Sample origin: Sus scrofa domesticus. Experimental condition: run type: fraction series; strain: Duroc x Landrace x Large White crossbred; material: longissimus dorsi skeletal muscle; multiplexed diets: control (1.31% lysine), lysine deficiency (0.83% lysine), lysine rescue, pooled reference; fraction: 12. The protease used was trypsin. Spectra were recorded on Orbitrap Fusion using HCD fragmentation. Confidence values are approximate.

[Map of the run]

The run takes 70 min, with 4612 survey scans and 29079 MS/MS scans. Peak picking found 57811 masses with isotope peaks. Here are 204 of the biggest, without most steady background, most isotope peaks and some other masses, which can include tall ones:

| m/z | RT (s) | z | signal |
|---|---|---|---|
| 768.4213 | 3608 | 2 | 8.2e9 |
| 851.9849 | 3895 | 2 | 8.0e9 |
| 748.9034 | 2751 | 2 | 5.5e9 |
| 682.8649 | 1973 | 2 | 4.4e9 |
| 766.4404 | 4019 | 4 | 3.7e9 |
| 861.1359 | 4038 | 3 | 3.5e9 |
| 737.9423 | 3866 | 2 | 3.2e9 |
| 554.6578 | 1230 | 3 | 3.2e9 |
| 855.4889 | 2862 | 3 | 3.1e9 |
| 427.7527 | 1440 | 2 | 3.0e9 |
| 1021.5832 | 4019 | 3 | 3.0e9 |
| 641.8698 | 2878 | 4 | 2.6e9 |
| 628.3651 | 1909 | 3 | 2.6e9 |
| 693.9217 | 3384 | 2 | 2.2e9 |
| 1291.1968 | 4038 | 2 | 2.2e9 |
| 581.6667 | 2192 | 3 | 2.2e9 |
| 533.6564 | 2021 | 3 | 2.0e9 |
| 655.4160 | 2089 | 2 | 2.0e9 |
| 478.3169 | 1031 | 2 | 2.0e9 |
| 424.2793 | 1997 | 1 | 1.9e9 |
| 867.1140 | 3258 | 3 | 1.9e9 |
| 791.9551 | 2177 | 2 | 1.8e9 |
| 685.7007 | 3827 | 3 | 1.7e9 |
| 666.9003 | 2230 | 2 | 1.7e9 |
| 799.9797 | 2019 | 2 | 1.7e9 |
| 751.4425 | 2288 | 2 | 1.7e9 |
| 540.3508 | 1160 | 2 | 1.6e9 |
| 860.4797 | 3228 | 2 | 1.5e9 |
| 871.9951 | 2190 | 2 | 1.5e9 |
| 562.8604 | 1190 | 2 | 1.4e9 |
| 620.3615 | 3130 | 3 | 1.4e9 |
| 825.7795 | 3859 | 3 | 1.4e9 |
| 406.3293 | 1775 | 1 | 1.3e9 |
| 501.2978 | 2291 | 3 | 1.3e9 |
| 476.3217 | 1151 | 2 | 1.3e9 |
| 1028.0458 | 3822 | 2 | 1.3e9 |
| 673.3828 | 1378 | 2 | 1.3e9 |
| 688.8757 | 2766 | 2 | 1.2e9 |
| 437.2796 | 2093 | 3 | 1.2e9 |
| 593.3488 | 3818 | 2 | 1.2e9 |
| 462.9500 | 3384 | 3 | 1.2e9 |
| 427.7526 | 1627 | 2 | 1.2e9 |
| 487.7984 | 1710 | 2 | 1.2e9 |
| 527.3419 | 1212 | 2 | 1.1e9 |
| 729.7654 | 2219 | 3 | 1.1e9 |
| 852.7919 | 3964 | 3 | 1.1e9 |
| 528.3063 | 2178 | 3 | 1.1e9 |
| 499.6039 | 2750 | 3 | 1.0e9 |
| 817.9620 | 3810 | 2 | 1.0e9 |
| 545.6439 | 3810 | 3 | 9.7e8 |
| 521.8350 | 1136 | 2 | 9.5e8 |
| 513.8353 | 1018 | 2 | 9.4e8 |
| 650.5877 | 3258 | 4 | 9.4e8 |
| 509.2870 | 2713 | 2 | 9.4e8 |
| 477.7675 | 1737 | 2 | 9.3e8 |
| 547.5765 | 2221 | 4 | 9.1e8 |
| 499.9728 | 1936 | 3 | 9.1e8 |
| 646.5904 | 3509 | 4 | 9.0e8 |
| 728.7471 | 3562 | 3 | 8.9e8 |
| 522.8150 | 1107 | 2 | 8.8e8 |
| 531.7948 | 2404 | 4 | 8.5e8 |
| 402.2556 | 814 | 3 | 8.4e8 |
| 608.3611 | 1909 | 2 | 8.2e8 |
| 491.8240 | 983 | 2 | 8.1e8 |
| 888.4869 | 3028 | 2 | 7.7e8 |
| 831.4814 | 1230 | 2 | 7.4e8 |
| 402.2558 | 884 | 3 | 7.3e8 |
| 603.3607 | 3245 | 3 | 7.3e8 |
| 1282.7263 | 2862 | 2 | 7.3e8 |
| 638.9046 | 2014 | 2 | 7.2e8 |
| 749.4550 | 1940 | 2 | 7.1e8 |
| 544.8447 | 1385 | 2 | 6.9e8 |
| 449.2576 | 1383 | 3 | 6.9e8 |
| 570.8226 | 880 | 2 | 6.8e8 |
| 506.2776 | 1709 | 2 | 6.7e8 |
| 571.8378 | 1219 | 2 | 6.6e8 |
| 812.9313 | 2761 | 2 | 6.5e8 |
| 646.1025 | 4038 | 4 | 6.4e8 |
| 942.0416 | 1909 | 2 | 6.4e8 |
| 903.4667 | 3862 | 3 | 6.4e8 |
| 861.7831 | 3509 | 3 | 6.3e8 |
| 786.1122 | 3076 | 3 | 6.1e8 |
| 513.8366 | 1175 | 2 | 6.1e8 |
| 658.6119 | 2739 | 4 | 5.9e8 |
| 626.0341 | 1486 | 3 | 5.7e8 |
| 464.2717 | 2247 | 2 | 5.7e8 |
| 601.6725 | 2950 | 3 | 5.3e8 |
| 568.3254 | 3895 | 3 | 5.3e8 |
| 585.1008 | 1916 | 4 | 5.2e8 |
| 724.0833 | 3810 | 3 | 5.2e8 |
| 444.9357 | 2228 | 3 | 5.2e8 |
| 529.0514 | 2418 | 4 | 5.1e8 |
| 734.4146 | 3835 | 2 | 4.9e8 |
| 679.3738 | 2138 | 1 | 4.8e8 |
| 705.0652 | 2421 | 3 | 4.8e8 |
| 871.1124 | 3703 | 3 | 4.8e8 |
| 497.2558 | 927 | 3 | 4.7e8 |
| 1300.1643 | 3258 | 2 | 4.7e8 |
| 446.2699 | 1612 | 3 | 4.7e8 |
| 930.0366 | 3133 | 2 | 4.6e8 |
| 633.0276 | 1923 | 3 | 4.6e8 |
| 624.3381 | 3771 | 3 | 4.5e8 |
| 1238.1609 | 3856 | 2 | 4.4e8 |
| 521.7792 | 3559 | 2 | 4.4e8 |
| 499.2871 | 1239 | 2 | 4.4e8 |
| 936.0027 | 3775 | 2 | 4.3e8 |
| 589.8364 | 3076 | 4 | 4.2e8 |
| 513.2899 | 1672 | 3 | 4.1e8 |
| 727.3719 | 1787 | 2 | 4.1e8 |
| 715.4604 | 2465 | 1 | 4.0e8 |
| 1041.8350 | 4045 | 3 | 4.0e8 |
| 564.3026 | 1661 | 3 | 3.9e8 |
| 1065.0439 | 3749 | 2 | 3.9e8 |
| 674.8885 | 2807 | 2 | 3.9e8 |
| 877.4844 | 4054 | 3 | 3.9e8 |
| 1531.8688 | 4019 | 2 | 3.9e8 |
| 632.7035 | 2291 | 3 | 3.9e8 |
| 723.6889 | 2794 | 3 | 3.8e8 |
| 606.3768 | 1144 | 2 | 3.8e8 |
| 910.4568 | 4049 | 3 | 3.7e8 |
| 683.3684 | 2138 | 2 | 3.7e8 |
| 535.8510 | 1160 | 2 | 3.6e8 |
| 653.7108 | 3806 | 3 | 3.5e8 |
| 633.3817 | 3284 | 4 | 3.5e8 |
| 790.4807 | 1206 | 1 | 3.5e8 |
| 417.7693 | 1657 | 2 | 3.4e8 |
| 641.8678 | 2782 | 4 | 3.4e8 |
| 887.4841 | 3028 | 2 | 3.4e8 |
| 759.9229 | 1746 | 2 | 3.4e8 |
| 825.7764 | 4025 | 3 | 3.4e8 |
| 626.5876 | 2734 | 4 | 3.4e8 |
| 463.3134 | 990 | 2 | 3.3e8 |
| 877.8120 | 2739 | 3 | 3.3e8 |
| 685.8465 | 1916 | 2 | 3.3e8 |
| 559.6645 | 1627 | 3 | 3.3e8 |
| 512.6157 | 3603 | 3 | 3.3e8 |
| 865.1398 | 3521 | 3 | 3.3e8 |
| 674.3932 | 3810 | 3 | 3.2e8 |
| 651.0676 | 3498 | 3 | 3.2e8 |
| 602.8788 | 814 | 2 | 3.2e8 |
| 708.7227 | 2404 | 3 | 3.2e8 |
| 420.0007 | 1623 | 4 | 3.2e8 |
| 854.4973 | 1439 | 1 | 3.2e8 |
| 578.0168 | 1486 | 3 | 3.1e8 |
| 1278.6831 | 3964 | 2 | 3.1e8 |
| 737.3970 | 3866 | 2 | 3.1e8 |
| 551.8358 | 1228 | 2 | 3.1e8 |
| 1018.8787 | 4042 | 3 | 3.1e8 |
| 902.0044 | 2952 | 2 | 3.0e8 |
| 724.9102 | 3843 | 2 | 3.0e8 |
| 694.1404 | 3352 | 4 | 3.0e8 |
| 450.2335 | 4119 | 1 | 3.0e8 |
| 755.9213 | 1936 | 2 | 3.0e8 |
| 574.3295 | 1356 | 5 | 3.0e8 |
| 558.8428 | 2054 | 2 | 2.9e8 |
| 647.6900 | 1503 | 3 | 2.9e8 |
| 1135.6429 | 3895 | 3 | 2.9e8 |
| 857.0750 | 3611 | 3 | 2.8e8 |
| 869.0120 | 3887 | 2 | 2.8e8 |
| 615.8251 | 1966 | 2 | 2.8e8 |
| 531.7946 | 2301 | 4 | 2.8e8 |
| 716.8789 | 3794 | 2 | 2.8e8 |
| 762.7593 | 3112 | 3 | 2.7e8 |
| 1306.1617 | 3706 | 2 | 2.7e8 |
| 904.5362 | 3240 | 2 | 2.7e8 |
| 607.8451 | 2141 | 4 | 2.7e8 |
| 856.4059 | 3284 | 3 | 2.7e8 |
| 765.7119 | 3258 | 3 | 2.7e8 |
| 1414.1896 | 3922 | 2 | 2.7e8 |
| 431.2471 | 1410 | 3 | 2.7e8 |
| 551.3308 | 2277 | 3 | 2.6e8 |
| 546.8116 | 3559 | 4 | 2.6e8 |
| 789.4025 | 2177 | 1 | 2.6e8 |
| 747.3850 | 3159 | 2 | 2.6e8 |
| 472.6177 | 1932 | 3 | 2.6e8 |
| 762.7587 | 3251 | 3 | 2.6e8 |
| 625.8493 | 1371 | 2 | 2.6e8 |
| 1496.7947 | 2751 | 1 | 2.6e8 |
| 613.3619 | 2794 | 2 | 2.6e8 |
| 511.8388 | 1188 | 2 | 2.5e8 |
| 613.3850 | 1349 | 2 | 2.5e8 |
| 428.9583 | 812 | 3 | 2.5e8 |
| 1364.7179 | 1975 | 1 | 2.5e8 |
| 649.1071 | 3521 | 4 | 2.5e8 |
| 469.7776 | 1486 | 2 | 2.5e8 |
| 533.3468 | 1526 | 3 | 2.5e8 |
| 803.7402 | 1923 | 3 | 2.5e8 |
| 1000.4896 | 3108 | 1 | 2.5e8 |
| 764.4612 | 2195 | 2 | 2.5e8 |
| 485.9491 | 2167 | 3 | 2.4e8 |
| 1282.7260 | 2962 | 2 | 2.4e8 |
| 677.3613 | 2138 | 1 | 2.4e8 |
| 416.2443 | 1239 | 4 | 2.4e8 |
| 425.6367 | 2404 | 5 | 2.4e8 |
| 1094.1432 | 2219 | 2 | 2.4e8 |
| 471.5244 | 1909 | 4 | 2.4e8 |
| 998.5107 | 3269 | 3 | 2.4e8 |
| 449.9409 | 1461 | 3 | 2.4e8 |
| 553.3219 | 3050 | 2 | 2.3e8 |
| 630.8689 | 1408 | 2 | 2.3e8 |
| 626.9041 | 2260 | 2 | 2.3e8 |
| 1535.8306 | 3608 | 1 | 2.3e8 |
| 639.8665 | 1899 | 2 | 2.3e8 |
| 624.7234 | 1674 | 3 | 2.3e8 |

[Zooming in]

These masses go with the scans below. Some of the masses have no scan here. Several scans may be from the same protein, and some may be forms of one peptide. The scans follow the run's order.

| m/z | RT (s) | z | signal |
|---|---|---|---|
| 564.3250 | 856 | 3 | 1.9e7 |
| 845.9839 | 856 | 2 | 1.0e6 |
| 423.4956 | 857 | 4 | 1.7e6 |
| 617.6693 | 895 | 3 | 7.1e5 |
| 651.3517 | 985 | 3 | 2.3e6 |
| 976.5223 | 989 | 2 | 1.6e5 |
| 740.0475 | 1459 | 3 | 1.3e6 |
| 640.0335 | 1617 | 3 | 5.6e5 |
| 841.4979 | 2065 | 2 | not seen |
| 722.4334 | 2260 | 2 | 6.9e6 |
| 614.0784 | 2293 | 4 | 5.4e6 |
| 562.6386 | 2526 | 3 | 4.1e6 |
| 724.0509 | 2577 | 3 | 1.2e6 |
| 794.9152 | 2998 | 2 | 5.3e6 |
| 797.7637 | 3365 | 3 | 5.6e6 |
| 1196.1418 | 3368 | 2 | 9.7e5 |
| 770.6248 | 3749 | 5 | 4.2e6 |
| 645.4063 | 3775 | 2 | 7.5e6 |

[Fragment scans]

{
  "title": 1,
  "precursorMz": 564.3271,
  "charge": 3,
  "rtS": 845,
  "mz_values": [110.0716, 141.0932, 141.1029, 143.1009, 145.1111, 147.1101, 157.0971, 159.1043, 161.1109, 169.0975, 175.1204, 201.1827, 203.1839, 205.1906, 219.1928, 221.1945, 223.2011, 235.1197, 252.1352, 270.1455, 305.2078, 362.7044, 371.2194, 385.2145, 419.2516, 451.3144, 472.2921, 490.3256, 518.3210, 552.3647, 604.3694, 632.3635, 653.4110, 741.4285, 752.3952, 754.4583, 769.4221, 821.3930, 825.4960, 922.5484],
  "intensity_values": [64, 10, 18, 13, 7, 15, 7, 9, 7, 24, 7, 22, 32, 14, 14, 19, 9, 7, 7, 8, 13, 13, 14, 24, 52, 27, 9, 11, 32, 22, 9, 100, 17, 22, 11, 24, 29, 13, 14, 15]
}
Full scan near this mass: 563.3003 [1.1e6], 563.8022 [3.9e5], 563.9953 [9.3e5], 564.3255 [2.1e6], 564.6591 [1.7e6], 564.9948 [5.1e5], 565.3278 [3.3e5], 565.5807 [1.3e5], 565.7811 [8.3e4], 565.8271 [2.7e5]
Best candidate: (itraq8)-NVNHPATTTK(itraq8) (99%)
Peaks accounted for: 451.3144 [y1 +K(itraq8)], 552.3647 [y2 +T], 653.4110 [y3 +T], 754.4583 [y4 +T], 825.4960 [y5 +A], 922.5484 [y6 +P], 419.2516 [b1 +(itraq8)-N], 518.3210 [b2 +V], 632.3635 [b3 +N], 769.4221 [b4 +H], 385.2145 [b4++], 752.3952 [b4-NH3], 490.3256 [a2], 604.3694 [a3], 741.4285 [a4], 141.1029 [internal PA-CO], 169.0975 [internal PA], 235.1197 [internal HP], 252.1352 [internal PAT-H2O], 270.1455 [internal PAT], 110.0716 [imm(H)]

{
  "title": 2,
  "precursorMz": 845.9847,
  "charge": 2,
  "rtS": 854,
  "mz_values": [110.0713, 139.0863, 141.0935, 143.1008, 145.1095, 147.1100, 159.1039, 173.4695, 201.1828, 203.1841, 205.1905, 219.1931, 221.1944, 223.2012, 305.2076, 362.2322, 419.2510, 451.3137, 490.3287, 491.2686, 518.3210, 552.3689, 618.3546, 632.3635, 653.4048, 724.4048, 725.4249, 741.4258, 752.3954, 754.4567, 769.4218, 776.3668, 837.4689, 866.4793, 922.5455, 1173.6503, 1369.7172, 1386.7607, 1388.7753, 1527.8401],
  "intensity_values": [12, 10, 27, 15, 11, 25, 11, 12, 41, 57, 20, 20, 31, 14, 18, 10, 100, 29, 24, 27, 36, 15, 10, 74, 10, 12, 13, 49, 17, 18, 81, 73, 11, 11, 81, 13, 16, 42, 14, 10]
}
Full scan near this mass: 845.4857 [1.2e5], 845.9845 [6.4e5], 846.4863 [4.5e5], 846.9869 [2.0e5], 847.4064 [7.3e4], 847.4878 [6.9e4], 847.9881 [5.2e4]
Same neutral mass as scan 1, in a different charge state and at about the same time. Recurring here: that scan's b2, b3, b4, y1, y2, y3, y4 and y6.
Best candidate: (itraq8)-NVNHPATTTK(itraq8) (99%)
Peaks accounted for: 451.3137 [y1 +K(itraq8)], 552.3689 [y2 +T], 653.4048 [y3 +T], 754.4567 [y4 +T], 922.5455 [y6 +PA], 1173.6503 [y8 +NH], 419.2510 [b1 +(itraq8)-N], 518.3210 [b2 +V], 632.3635 [b3 +N], 769.4218 [b4 +H], 866.4793 [b5 +P], 752.3954 [b4-NH3], 490.3287 [a2], 741.4258 [a4], 837.4689 [precursor-NH3++], 110.0713 [imm(H)]

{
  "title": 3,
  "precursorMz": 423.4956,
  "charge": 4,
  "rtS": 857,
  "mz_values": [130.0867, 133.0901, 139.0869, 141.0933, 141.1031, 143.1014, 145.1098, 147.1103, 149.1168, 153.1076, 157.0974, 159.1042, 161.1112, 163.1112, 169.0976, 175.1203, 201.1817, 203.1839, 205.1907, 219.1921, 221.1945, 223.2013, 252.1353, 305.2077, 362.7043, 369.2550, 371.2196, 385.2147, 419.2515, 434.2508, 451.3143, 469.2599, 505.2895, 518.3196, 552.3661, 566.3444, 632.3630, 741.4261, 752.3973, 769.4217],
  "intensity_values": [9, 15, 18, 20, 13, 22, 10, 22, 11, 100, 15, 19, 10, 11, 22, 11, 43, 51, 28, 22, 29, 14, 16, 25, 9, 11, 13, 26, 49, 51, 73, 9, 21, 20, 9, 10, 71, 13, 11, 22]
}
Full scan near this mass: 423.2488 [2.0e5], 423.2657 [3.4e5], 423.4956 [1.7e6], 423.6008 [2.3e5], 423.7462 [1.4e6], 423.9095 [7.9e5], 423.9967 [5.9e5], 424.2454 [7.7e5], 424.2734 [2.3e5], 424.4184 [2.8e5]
The same neutral mass as scan 2, at another charge and at about the same time. The peaks in common include that scan's b1, b2, b3, b4, y1 and y2.
Best candidate: (itraq8)-NVNHPATTTK(itraq8) (99%)
Peaks accounted for: 451.3143 [y1 +K(itraq8)], 552.3661 [y2 +T], 419.2515 [b1 +(itraq8)-N], 518.3196 [b2 +V], 632.3630 [b3 +N], 769.4217 [b4 +H], 385.2147 [b4++], 469.2599 [b6++ +PA], 752.3973 [b4-NH3], 741.4261 [a4]

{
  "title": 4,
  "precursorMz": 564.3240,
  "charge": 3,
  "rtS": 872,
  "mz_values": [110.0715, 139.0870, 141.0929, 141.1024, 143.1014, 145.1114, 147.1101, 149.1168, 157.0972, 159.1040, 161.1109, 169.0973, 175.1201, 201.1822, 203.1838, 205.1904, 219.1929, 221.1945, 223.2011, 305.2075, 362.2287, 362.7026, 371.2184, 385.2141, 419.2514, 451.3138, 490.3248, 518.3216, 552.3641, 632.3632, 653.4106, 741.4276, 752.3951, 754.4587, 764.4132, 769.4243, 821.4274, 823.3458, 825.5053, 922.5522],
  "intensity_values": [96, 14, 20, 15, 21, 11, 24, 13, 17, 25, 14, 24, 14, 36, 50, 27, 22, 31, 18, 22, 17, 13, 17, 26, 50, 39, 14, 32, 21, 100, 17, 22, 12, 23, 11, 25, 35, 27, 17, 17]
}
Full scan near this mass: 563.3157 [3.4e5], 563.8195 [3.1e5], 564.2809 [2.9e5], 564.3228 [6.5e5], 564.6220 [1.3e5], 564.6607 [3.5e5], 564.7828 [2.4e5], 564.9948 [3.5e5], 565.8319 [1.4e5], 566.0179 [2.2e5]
The same neutral mass as scan 3, in a different charge state and at about the same time. Recurring here: scan 3's b1, b2, b3, b4, b4++, y1 and y2.
Best candidate: (itraq8)-NVNHPATTTK(itraq8) (99%)
Peaks accounted for: 451.3138 [y1 +K(itraq8)], 552.3641 [y2 +T], 653.4106 [y3 +T], 754.4587 [y4 +T], 922.5522 [y6 +PA], 419.2514 [b1 +(itraq8)-N], 518.3216 [b2 +V], 632.3632 [b3 +N], 769.4243 [b4 +H], 385.2141 [b4++], 752.3951 [b4-NH3], 490.3248 [a2], 741.4276 [a4], 141.1024 [internal PA-CO], 169.0973 [internal PA], 110.0715 [imm(H)]

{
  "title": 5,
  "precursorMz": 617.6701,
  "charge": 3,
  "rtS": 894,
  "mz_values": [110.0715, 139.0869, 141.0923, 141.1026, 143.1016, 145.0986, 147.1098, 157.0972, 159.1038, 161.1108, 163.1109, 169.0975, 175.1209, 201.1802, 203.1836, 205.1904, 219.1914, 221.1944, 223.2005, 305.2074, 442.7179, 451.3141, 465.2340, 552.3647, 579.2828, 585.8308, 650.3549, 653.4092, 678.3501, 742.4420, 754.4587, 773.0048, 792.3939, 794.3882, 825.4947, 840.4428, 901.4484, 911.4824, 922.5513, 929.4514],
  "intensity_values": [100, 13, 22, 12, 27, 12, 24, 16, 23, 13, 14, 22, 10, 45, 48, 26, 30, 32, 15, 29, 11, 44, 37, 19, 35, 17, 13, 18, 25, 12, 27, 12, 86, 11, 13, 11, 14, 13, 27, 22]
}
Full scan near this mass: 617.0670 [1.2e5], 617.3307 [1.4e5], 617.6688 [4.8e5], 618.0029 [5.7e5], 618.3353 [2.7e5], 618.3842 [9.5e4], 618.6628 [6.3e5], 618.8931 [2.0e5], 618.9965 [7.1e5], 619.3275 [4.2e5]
Compared with scan 1, the neutral mass is about 160.03 Da heavier. Shared peaks include scan 1's y1, y2, y3, y4, y5 and y6. Shifted by that mass, divided by the ion's charge: scan 1's b1 to 579.2828 (b2 here), b2 to 678.3501 (b3 here), b3 to 792.3939 (b4 here), b4 to 929.4514 (b5 here), b4++ to 465.2340 (b5++ here).
Best candidate: (itraq8)-C(cam)NVNHPATTTK(itraq8) (99%)
Peaks accounted for: 451.3141 [y1 +K(itraq8)], 552.3647 [y2 +T], 653.4092 [y3 +T], 754.4587 [y4 +T], 825.4947 [y5 +A], 922.5513 [y6 +P], 579.2828 [b2 +(itraq8)-C(cam)N], 678.3501 [b3 +V], 792.3939 [b4 +N], 929.4514 [b5 +H], 465.2340 [b5++], 650.3549 [a3], 141.1026 [internal PA-CO], 169.0975 [internal PA], 110.0715 [imm(H)]

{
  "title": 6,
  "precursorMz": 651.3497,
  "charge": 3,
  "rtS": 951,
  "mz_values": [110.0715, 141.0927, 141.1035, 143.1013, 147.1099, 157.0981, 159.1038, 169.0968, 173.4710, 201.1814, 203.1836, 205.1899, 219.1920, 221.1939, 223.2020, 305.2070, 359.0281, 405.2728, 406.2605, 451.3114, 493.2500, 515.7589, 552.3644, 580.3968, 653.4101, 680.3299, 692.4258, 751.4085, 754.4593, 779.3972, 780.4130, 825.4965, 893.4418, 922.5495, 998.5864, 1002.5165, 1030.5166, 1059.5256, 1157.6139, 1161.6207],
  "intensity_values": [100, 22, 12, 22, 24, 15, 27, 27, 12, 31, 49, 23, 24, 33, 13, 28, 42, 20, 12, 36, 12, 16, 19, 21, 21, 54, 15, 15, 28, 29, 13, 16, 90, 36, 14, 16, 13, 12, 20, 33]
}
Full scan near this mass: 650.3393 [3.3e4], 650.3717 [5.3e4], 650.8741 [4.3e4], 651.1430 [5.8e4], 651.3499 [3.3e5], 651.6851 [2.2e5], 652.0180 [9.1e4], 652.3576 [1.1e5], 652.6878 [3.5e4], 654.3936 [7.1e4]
Relative to scan 5, this peptide measures about 101.04 Da heavier. Shared peaks include that scan's y1, y2, y3, y4, y5 and y6. Shifted by that mass, divided by the ion's charge: scan 5's b2 to 680.3299 (b3 here), b3 to 779.3972 (b4 here), b4 to 893.4418 (b5 here), b5++ to 515.7589 (b6++ here).
Best candidate: (itraq8)-TC(cam)NVNHPATTTK(itraq8) (99%)
Peaks accounted for: 451.3114 [y1 +K(itraq8)], 552.3644 [y2 +T], 653.4101 [y3 +T], 754.4593 [y4 +T], 825.4965 [y5 +A], 922.5495 [y6 +P], 406.2605 [b1 +(itraq8)-T], 680.3299 [b3 +C(cam)N], 779.3972 [b4 +V], 893.4418 [b5 +N], 1030.5166 [b6 +H], 515.7589 [b6++], 751.4085 [a4], 141.1035 [internal PA-CO], 169.0968 [internal PA], 110.0715 [imm(H)]

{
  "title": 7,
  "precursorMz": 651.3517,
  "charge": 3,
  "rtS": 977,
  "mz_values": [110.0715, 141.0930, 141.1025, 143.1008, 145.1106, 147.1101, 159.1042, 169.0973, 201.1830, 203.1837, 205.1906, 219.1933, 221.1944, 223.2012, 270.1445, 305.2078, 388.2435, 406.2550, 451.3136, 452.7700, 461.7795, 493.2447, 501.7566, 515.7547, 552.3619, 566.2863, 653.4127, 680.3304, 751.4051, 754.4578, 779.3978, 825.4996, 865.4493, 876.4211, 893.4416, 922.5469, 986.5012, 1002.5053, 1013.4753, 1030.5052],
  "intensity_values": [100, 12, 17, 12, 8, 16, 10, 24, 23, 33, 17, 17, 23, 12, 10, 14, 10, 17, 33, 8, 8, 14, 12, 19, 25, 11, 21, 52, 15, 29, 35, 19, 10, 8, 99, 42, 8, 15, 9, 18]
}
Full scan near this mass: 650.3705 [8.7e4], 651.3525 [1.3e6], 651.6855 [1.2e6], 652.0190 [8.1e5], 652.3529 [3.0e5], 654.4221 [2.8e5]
The same precursor as scan 6 and at about the same time. Recurring here: that scan's b6, b6++, y1, y2, y3, y4, y5 and y6.
Best candidate: (itraq8)-TC(cam)NVNHPATTTK(itraq8) (99%)
Peaks accounted for: 451.3136 [y1 +K(itraq8)], 552.3619 [y2 +T], 653.4127 [y3 +T], 754.4578 [y4 +T], 825.4996 [y5 +A], 922.5469 [y6 +P], 461.7795 [y6++], 406.2550 [b1 +(itraq8)-T], 566.2863 [b2 +C(cam)], 680.3304 [b3 +N], 779.3978 [b4 +V], 893.4416 [b5 +N], 1030.5052 [b6 +H], 515.7547 [b6++], 452.7700 [y6-H2O++], 876.4211 [b5-NH3], 1013.4753 [b6-NH3], 751.4051 [a4], 865.4493 [a5], 1002.5053 [a6], 141.1025 [internal PA-CO], 169.0973 [internal PA], 270.1445 [internal PAT], 110.0715 [imm(H)]

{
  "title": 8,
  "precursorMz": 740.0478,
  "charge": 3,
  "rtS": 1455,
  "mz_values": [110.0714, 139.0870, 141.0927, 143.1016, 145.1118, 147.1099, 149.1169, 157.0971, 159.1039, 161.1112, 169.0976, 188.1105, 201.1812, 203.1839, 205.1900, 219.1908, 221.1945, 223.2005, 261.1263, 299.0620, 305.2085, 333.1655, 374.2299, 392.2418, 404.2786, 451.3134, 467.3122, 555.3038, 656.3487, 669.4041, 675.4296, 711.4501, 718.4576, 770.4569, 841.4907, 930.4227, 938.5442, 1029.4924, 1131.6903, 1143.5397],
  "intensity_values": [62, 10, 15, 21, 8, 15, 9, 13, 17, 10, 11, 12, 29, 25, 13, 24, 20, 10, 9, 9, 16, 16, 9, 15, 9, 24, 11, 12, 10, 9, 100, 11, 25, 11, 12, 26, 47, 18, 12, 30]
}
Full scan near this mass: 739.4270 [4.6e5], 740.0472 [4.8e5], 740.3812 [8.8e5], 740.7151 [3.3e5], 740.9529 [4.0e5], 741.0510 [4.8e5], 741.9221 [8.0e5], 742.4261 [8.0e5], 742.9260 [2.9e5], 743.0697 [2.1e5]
Best candidate: unidentified

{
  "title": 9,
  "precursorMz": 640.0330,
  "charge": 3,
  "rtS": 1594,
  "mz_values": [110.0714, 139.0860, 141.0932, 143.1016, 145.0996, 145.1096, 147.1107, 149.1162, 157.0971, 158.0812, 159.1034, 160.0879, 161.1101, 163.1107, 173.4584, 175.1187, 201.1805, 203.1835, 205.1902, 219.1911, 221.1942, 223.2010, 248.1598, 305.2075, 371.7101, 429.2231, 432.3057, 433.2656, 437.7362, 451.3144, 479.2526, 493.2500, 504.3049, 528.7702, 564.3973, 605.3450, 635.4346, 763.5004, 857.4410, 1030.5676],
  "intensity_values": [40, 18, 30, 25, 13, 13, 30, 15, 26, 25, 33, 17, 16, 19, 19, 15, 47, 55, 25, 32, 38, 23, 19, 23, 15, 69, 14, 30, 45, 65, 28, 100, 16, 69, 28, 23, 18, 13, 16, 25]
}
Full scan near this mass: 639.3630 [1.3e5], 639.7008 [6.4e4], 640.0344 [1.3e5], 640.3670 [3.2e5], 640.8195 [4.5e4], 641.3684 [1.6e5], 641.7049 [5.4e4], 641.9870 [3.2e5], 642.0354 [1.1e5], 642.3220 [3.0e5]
Best candidate: (itraq8)-QATHDQAVQALK(itraq8) (99%)
Peaks accounted for: 451.3144 [y1 +K(itraq8)], 564.3973 [y2 +L], 635.4346 [y3 +A], 763.5004 [y4 +Q], 433.2656 [b1 +(itraq8)-Q], 504.3049 [b2 +A], 605.3450 [b3 +T], 371.7101 [b4++ +H], 857.4410 [b5 +D], 429.2231 [b5++], 493.2500 [b6++ +Q], 528.7702 [b7++ +A], 110.0714 [imm(H)]

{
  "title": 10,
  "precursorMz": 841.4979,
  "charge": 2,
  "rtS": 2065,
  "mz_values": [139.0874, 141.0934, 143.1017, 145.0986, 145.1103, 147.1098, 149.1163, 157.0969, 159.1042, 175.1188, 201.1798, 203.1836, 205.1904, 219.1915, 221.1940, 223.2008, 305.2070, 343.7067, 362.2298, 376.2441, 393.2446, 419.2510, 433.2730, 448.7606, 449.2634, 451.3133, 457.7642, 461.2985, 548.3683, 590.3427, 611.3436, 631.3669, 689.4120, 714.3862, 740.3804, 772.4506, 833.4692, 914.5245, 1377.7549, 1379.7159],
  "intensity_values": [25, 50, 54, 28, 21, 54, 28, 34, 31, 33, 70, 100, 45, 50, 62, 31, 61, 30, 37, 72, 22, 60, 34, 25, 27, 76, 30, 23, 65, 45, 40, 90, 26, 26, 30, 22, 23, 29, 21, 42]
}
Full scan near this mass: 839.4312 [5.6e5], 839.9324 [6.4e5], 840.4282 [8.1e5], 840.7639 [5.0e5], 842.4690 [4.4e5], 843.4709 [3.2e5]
Best candidate: (itraq8)-GVEVTVSSAPK(itraq8) (99%)
Peaks accounted for: 451.3133 [y1 +K(itraq8)], 548.3683 [y2 +P], 611.3436 [y9++], 362.2298 [b1 +(itraq8)-G], 461.2985 [b2 +V], 590.3427 [b3 +E], 689.4120 [b4 +V], 772.4506 [b5-H2O]

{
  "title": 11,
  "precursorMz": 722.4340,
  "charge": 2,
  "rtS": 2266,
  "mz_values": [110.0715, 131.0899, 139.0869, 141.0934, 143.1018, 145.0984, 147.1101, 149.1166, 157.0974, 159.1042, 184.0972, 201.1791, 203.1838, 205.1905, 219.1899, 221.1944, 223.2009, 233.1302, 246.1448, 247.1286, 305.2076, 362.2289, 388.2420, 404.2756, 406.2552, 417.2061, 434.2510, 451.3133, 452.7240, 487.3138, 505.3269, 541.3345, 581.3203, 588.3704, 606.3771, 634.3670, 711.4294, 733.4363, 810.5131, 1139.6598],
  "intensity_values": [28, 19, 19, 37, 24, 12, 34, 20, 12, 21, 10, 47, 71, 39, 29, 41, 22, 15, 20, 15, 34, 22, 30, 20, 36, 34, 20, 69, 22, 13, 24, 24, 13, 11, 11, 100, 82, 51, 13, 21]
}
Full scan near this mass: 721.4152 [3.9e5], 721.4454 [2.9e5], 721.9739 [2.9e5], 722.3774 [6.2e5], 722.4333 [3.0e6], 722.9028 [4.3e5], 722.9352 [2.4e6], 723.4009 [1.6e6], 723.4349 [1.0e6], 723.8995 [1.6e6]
Best candidate: (itraq8)-TVEVPYK(itraq8) (95%)
Peaks accounted for: 451.3133 [y1 +K(itraq8)], 711.4294 [y3 +PY], 810.5131 [y4 +V], 406.2552 [b1 +(itraq8)-T], 505.3269 [b2 +V], 634.3670 [b3 +E], 733.4363 [b4 +V], 487.3138 [b2-H2O], 606.3771 [a3]

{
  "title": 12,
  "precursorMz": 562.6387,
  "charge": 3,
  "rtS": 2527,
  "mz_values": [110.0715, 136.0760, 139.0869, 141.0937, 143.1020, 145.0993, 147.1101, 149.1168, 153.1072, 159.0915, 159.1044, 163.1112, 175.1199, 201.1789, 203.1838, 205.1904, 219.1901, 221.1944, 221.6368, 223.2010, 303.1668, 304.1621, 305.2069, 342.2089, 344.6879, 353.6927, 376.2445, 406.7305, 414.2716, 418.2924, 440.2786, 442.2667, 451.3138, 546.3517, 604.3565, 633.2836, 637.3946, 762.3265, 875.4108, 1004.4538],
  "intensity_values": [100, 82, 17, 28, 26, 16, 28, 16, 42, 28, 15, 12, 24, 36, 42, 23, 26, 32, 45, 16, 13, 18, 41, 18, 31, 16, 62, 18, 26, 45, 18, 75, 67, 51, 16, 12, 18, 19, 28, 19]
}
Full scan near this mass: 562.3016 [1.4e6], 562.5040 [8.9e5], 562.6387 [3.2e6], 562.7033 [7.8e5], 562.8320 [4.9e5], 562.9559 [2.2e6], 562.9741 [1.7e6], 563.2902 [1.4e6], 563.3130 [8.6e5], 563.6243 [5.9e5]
Best candidate: (itraq8)-HYTLDDWK(itraq8) (95%)
Peaks accounted for: 451.3138 [y1 +K(itraq8)], 637.3946 [y2 +W], 442.2667 [b1 +(itraq8)-H], 221.6368 [b1++], 303.1668 [b2++ +Y], 353.6927 [b3++ +T], 344.6879 [b3-H2O++], 414.2716 [a1], 110.0715 [imm(H)], 136.0760 [imm(Y)], 159.0915 [imm(W)], 305.2069 [intact tag]

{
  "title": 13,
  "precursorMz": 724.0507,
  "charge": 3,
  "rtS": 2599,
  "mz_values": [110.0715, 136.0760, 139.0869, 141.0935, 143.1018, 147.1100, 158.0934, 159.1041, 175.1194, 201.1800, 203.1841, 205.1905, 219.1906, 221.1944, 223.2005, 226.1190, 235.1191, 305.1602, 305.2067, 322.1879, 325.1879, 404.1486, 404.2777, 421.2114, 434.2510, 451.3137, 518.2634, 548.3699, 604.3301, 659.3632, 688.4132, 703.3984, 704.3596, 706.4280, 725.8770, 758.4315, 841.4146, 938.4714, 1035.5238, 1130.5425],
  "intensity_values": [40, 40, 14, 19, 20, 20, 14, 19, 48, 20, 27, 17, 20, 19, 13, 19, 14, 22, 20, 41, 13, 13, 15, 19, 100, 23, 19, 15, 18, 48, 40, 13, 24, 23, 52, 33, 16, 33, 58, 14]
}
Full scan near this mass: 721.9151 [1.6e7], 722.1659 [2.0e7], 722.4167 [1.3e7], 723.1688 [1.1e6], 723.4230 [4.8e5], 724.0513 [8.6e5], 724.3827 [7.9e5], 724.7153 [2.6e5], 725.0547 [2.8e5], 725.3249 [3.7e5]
Best candidate: (itraq8)-EPQVYTLPPHAEELSR (99%)
Peaks accounted for: 175.1194 [y1 +R], 704.3596 [y6], 841.4146 [y7 +H], 421.2114 [y7++], 938.4714 [y8 +P], 1035.5238 [y9 +P], 518.2634 [y9++], 434.2510 [b1 +(itraq8)-E], 659.3632 [b3 +PQ], 758.4315 [b4 +V], 158.0934 [y1-NH3], 226.1190 [internal PQ], 235.1191 [internal PH], 325.1879 [internal PQV], 110.0715 [imm(H)], 136.0760 [imm(Y)]

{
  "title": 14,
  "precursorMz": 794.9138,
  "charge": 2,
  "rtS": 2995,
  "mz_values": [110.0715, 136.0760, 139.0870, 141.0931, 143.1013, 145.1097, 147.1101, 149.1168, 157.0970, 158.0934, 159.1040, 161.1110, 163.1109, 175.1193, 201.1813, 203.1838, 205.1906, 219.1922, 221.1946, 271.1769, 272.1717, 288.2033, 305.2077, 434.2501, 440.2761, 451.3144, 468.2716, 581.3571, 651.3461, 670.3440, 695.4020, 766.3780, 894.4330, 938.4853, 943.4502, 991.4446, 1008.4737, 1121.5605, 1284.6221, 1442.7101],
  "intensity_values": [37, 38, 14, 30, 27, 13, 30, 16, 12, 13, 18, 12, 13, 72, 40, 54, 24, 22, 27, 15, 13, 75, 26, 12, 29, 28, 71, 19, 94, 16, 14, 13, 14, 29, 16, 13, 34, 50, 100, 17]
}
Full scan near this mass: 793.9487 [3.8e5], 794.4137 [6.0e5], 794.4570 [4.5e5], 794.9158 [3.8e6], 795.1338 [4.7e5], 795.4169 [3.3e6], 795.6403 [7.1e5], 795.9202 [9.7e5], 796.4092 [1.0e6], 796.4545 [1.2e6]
Best candidate: (itraq8)-YLNQDYAELR (99%)
Peaks accounted for: 175.1193 [y1 +R], 288.2033 [y2 +L], 651.3461 [y5 +YAE], 766.3780 [y6 +D], 894.4330 [y7 +Q], 1008.4737 [y8 +N], 1121.5605 [y9 +L], 468.2716 [b1 +(itraq8)-Y], 581.3571 [b2 +L], 695.4020 [b3 +N], 938.4853 [b5 +QD], 158.0934 [y1-NH3], 271.1769 [y2-NH3], 991.4446 [y8-NH3], 440.2761 [a1], 136.0760 [imm(Y)]

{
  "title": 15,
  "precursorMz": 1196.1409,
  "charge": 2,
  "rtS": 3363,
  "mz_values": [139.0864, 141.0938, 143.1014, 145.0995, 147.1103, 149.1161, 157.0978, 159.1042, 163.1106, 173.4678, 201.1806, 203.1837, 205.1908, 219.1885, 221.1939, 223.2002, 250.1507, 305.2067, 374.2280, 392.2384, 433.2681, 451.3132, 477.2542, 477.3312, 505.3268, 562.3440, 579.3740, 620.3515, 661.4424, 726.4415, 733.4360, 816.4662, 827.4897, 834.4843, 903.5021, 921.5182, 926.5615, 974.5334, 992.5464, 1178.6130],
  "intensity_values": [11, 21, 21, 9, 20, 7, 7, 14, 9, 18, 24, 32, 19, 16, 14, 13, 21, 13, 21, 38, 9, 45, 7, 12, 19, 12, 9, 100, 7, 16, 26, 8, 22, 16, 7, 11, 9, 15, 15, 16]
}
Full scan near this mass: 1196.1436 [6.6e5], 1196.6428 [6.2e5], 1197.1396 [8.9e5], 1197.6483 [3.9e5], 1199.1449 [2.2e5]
Best candidate: (itraq8)-SIDITSAADSEAVTFQK(itraq8) (99%)
Peaks accounted for: 451.3132 [y1 +K(itraq8)], 579.3740 [y2 +Q], 726.4415 [y3 +F], 827.4897 [y4 +T], 926.5615 [y5 +V], 392.2384 [b1 +(itraq8)-S], 505.3268 [b2 +I], 620.3515 [b3 +D], 733.4360 [b4 +I], 834.4843 [b5 +T], 921.5182 [b6 +S], 992.5464 [b7 +A], 1178.6130 [b9 +AD], 562.3440 [y2-NH3], 816.4662 [b5-H2O], 903.5021 [b6-H2O], 974.5334 [b7-H2O], 477.3312 [a2]

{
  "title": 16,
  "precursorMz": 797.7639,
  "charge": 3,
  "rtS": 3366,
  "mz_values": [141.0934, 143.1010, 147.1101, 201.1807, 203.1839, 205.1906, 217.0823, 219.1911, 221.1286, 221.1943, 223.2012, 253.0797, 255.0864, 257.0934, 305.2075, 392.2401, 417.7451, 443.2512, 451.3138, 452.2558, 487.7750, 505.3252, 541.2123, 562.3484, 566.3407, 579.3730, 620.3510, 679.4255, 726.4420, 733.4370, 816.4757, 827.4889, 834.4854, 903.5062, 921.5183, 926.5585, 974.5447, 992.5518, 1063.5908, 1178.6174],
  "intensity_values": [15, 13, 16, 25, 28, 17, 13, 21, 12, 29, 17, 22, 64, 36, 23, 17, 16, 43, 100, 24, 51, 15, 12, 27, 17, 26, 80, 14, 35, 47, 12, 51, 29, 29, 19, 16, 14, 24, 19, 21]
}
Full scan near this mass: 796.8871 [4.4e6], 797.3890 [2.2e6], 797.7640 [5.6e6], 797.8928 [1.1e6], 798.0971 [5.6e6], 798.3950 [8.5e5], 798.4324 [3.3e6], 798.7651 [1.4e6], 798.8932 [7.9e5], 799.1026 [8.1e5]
Same neutral mass as scan 15, at another charge and at about the same time. Recurring here: that scan's b6, b7, b9, y1, y2, y3, y4 and y5.
Best candidate: (itraq8)-SIDITSAADSEAVTFQK(itraq8) (99%)
Peaks accounted for: 451.3138 [y1 +K(itraq8)], 579.3730 [y2 +Q], 726.4420 [y3 +F], 827.4889 [y4 +T], 926.5585 [y5 +V], 392.2401 [b1 +(itraq8)-S], 505.3252 [b2 +I], 620.3510 [b3 +D], 733.4370 [b4 +I], 834.4854 [b5 +T], 921.5183 [b6 +S], 992.5518 [b7 +A], 1063.5908 [b8 +A], 1178.6174 [b9 +D], 562.3484 [y2-NH3], 816.4757 [b5-H2O], 903.5062 [b6-H2O], 974.5447 [b7-H2O], 217.0823 [internal SE], 443.2512 [internal IDIT]

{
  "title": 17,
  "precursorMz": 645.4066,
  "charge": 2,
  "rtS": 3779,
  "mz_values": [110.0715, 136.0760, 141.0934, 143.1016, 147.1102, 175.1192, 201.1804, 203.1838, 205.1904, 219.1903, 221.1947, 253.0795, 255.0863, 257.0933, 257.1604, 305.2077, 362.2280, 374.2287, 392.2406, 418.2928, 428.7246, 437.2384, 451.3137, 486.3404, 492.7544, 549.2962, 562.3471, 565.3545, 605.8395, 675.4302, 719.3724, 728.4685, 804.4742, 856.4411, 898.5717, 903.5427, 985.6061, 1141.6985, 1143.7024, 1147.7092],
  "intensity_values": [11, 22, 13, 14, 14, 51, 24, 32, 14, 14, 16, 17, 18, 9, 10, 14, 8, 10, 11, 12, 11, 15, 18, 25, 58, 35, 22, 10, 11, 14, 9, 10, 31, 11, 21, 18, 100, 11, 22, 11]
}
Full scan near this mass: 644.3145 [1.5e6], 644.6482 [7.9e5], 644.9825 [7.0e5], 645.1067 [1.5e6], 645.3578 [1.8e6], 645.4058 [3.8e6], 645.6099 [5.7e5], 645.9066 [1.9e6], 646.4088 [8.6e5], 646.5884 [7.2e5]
Best candidate: (itraq8)-SGLLEVLVR (99%)
Peaks accounted for: 175.1192 [y1 +R], 486.3404 [y4 +VLV], 728.4685 [y6 +LE], 898.5717 [y8 +GL], 392.2406 [b1 +(itraq8)-S], 562.3471 [b3 +GL], 675.4302 [b4 +L], 804.4742 [b5 +E], 903.5427 [b6 +V], 257.1604 [y2-NH3]

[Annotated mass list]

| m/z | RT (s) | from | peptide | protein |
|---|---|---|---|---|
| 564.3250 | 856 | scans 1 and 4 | (itraq8)-NVNHPATTTK(itraq8) | IGHG |
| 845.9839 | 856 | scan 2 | (itraq8)-NVNHPATTTK(itraq8) | IGHG |
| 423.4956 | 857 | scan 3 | (itraq8)-NVNHPATTTK(itraq8) | IGHG |
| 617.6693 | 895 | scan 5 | (itraq8)-C(cam)NVNHPATTTK(itraq8) | IGHG |
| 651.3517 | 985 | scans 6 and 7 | (itraq8)-TC(cam)NVNHPATTTK(itraq8) | IGHG |
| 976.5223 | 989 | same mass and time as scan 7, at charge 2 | (itraq8)-TC(cam)NVNHPATTTK(itraq8) | IGHG |
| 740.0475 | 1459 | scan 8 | unassigned | - |
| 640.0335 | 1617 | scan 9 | (itraq8)-QATHDQAVQALK(itraq8) | a variant or close relative of Beta-1-syntrophin (A0A4X1T530) |
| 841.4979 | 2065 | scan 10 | (itraq8)-GVEVTVSSAPK(itraq8) | a variant or close relative of IGHG |
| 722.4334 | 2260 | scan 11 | (itraq8)-TVEVPYK(itraq8) | GMPR |
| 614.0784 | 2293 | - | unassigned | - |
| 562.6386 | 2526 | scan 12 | (itraq8)-HYTLDDWK(itraq8) | GMPR |
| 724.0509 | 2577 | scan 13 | (itraq8)-EPQVYTLPPHAEELSR | IGHG |
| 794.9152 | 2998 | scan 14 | (itraq8)-YLNQDYAELR | Calpain-2 catalytic subunit (A0A8D1V4E1) |
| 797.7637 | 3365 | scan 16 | (itraq8)-SIDITSAADSEAVTFQK(itraq8) | Calpain-2 catalytic subunit (A0A8D1V4E1) |
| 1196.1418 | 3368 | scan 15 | (itraq8)-SIDITSAADSEAVTFQK(itraq8) | Calpain-2 catalytic subunit (A0A8D1V4E1) |
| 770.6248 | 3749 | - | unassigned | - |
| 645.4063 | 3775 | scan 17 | (itraq8)-SGLLEVLVR | Beta-1-syntrophin (A0A4X1T530) |

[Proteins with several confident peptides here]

- Scans 1, 2, 3, 4, 5, 6, 7, 10 and 13: 5 peptides of IgG heavy chain (IGHG, L8B157) or of its close relatives.
- Scans 9 and 17: 2 peptides of Beta-1-syntrophin (A0A4X1T530) or of its close relatives.
- Scans 11 and 12: 2 peptides of GMP reductase (GMPR, A0A8D1RDY8). These scans cover residues 79-86 and 292-298 of its 440 residues.
- Scans 14, 15 and 16: 2 peptides of Calpain-2 catalytic subunit (A0A8D1V4E1). These scans cover residues 216-225 and 430-446 of its 889 residues.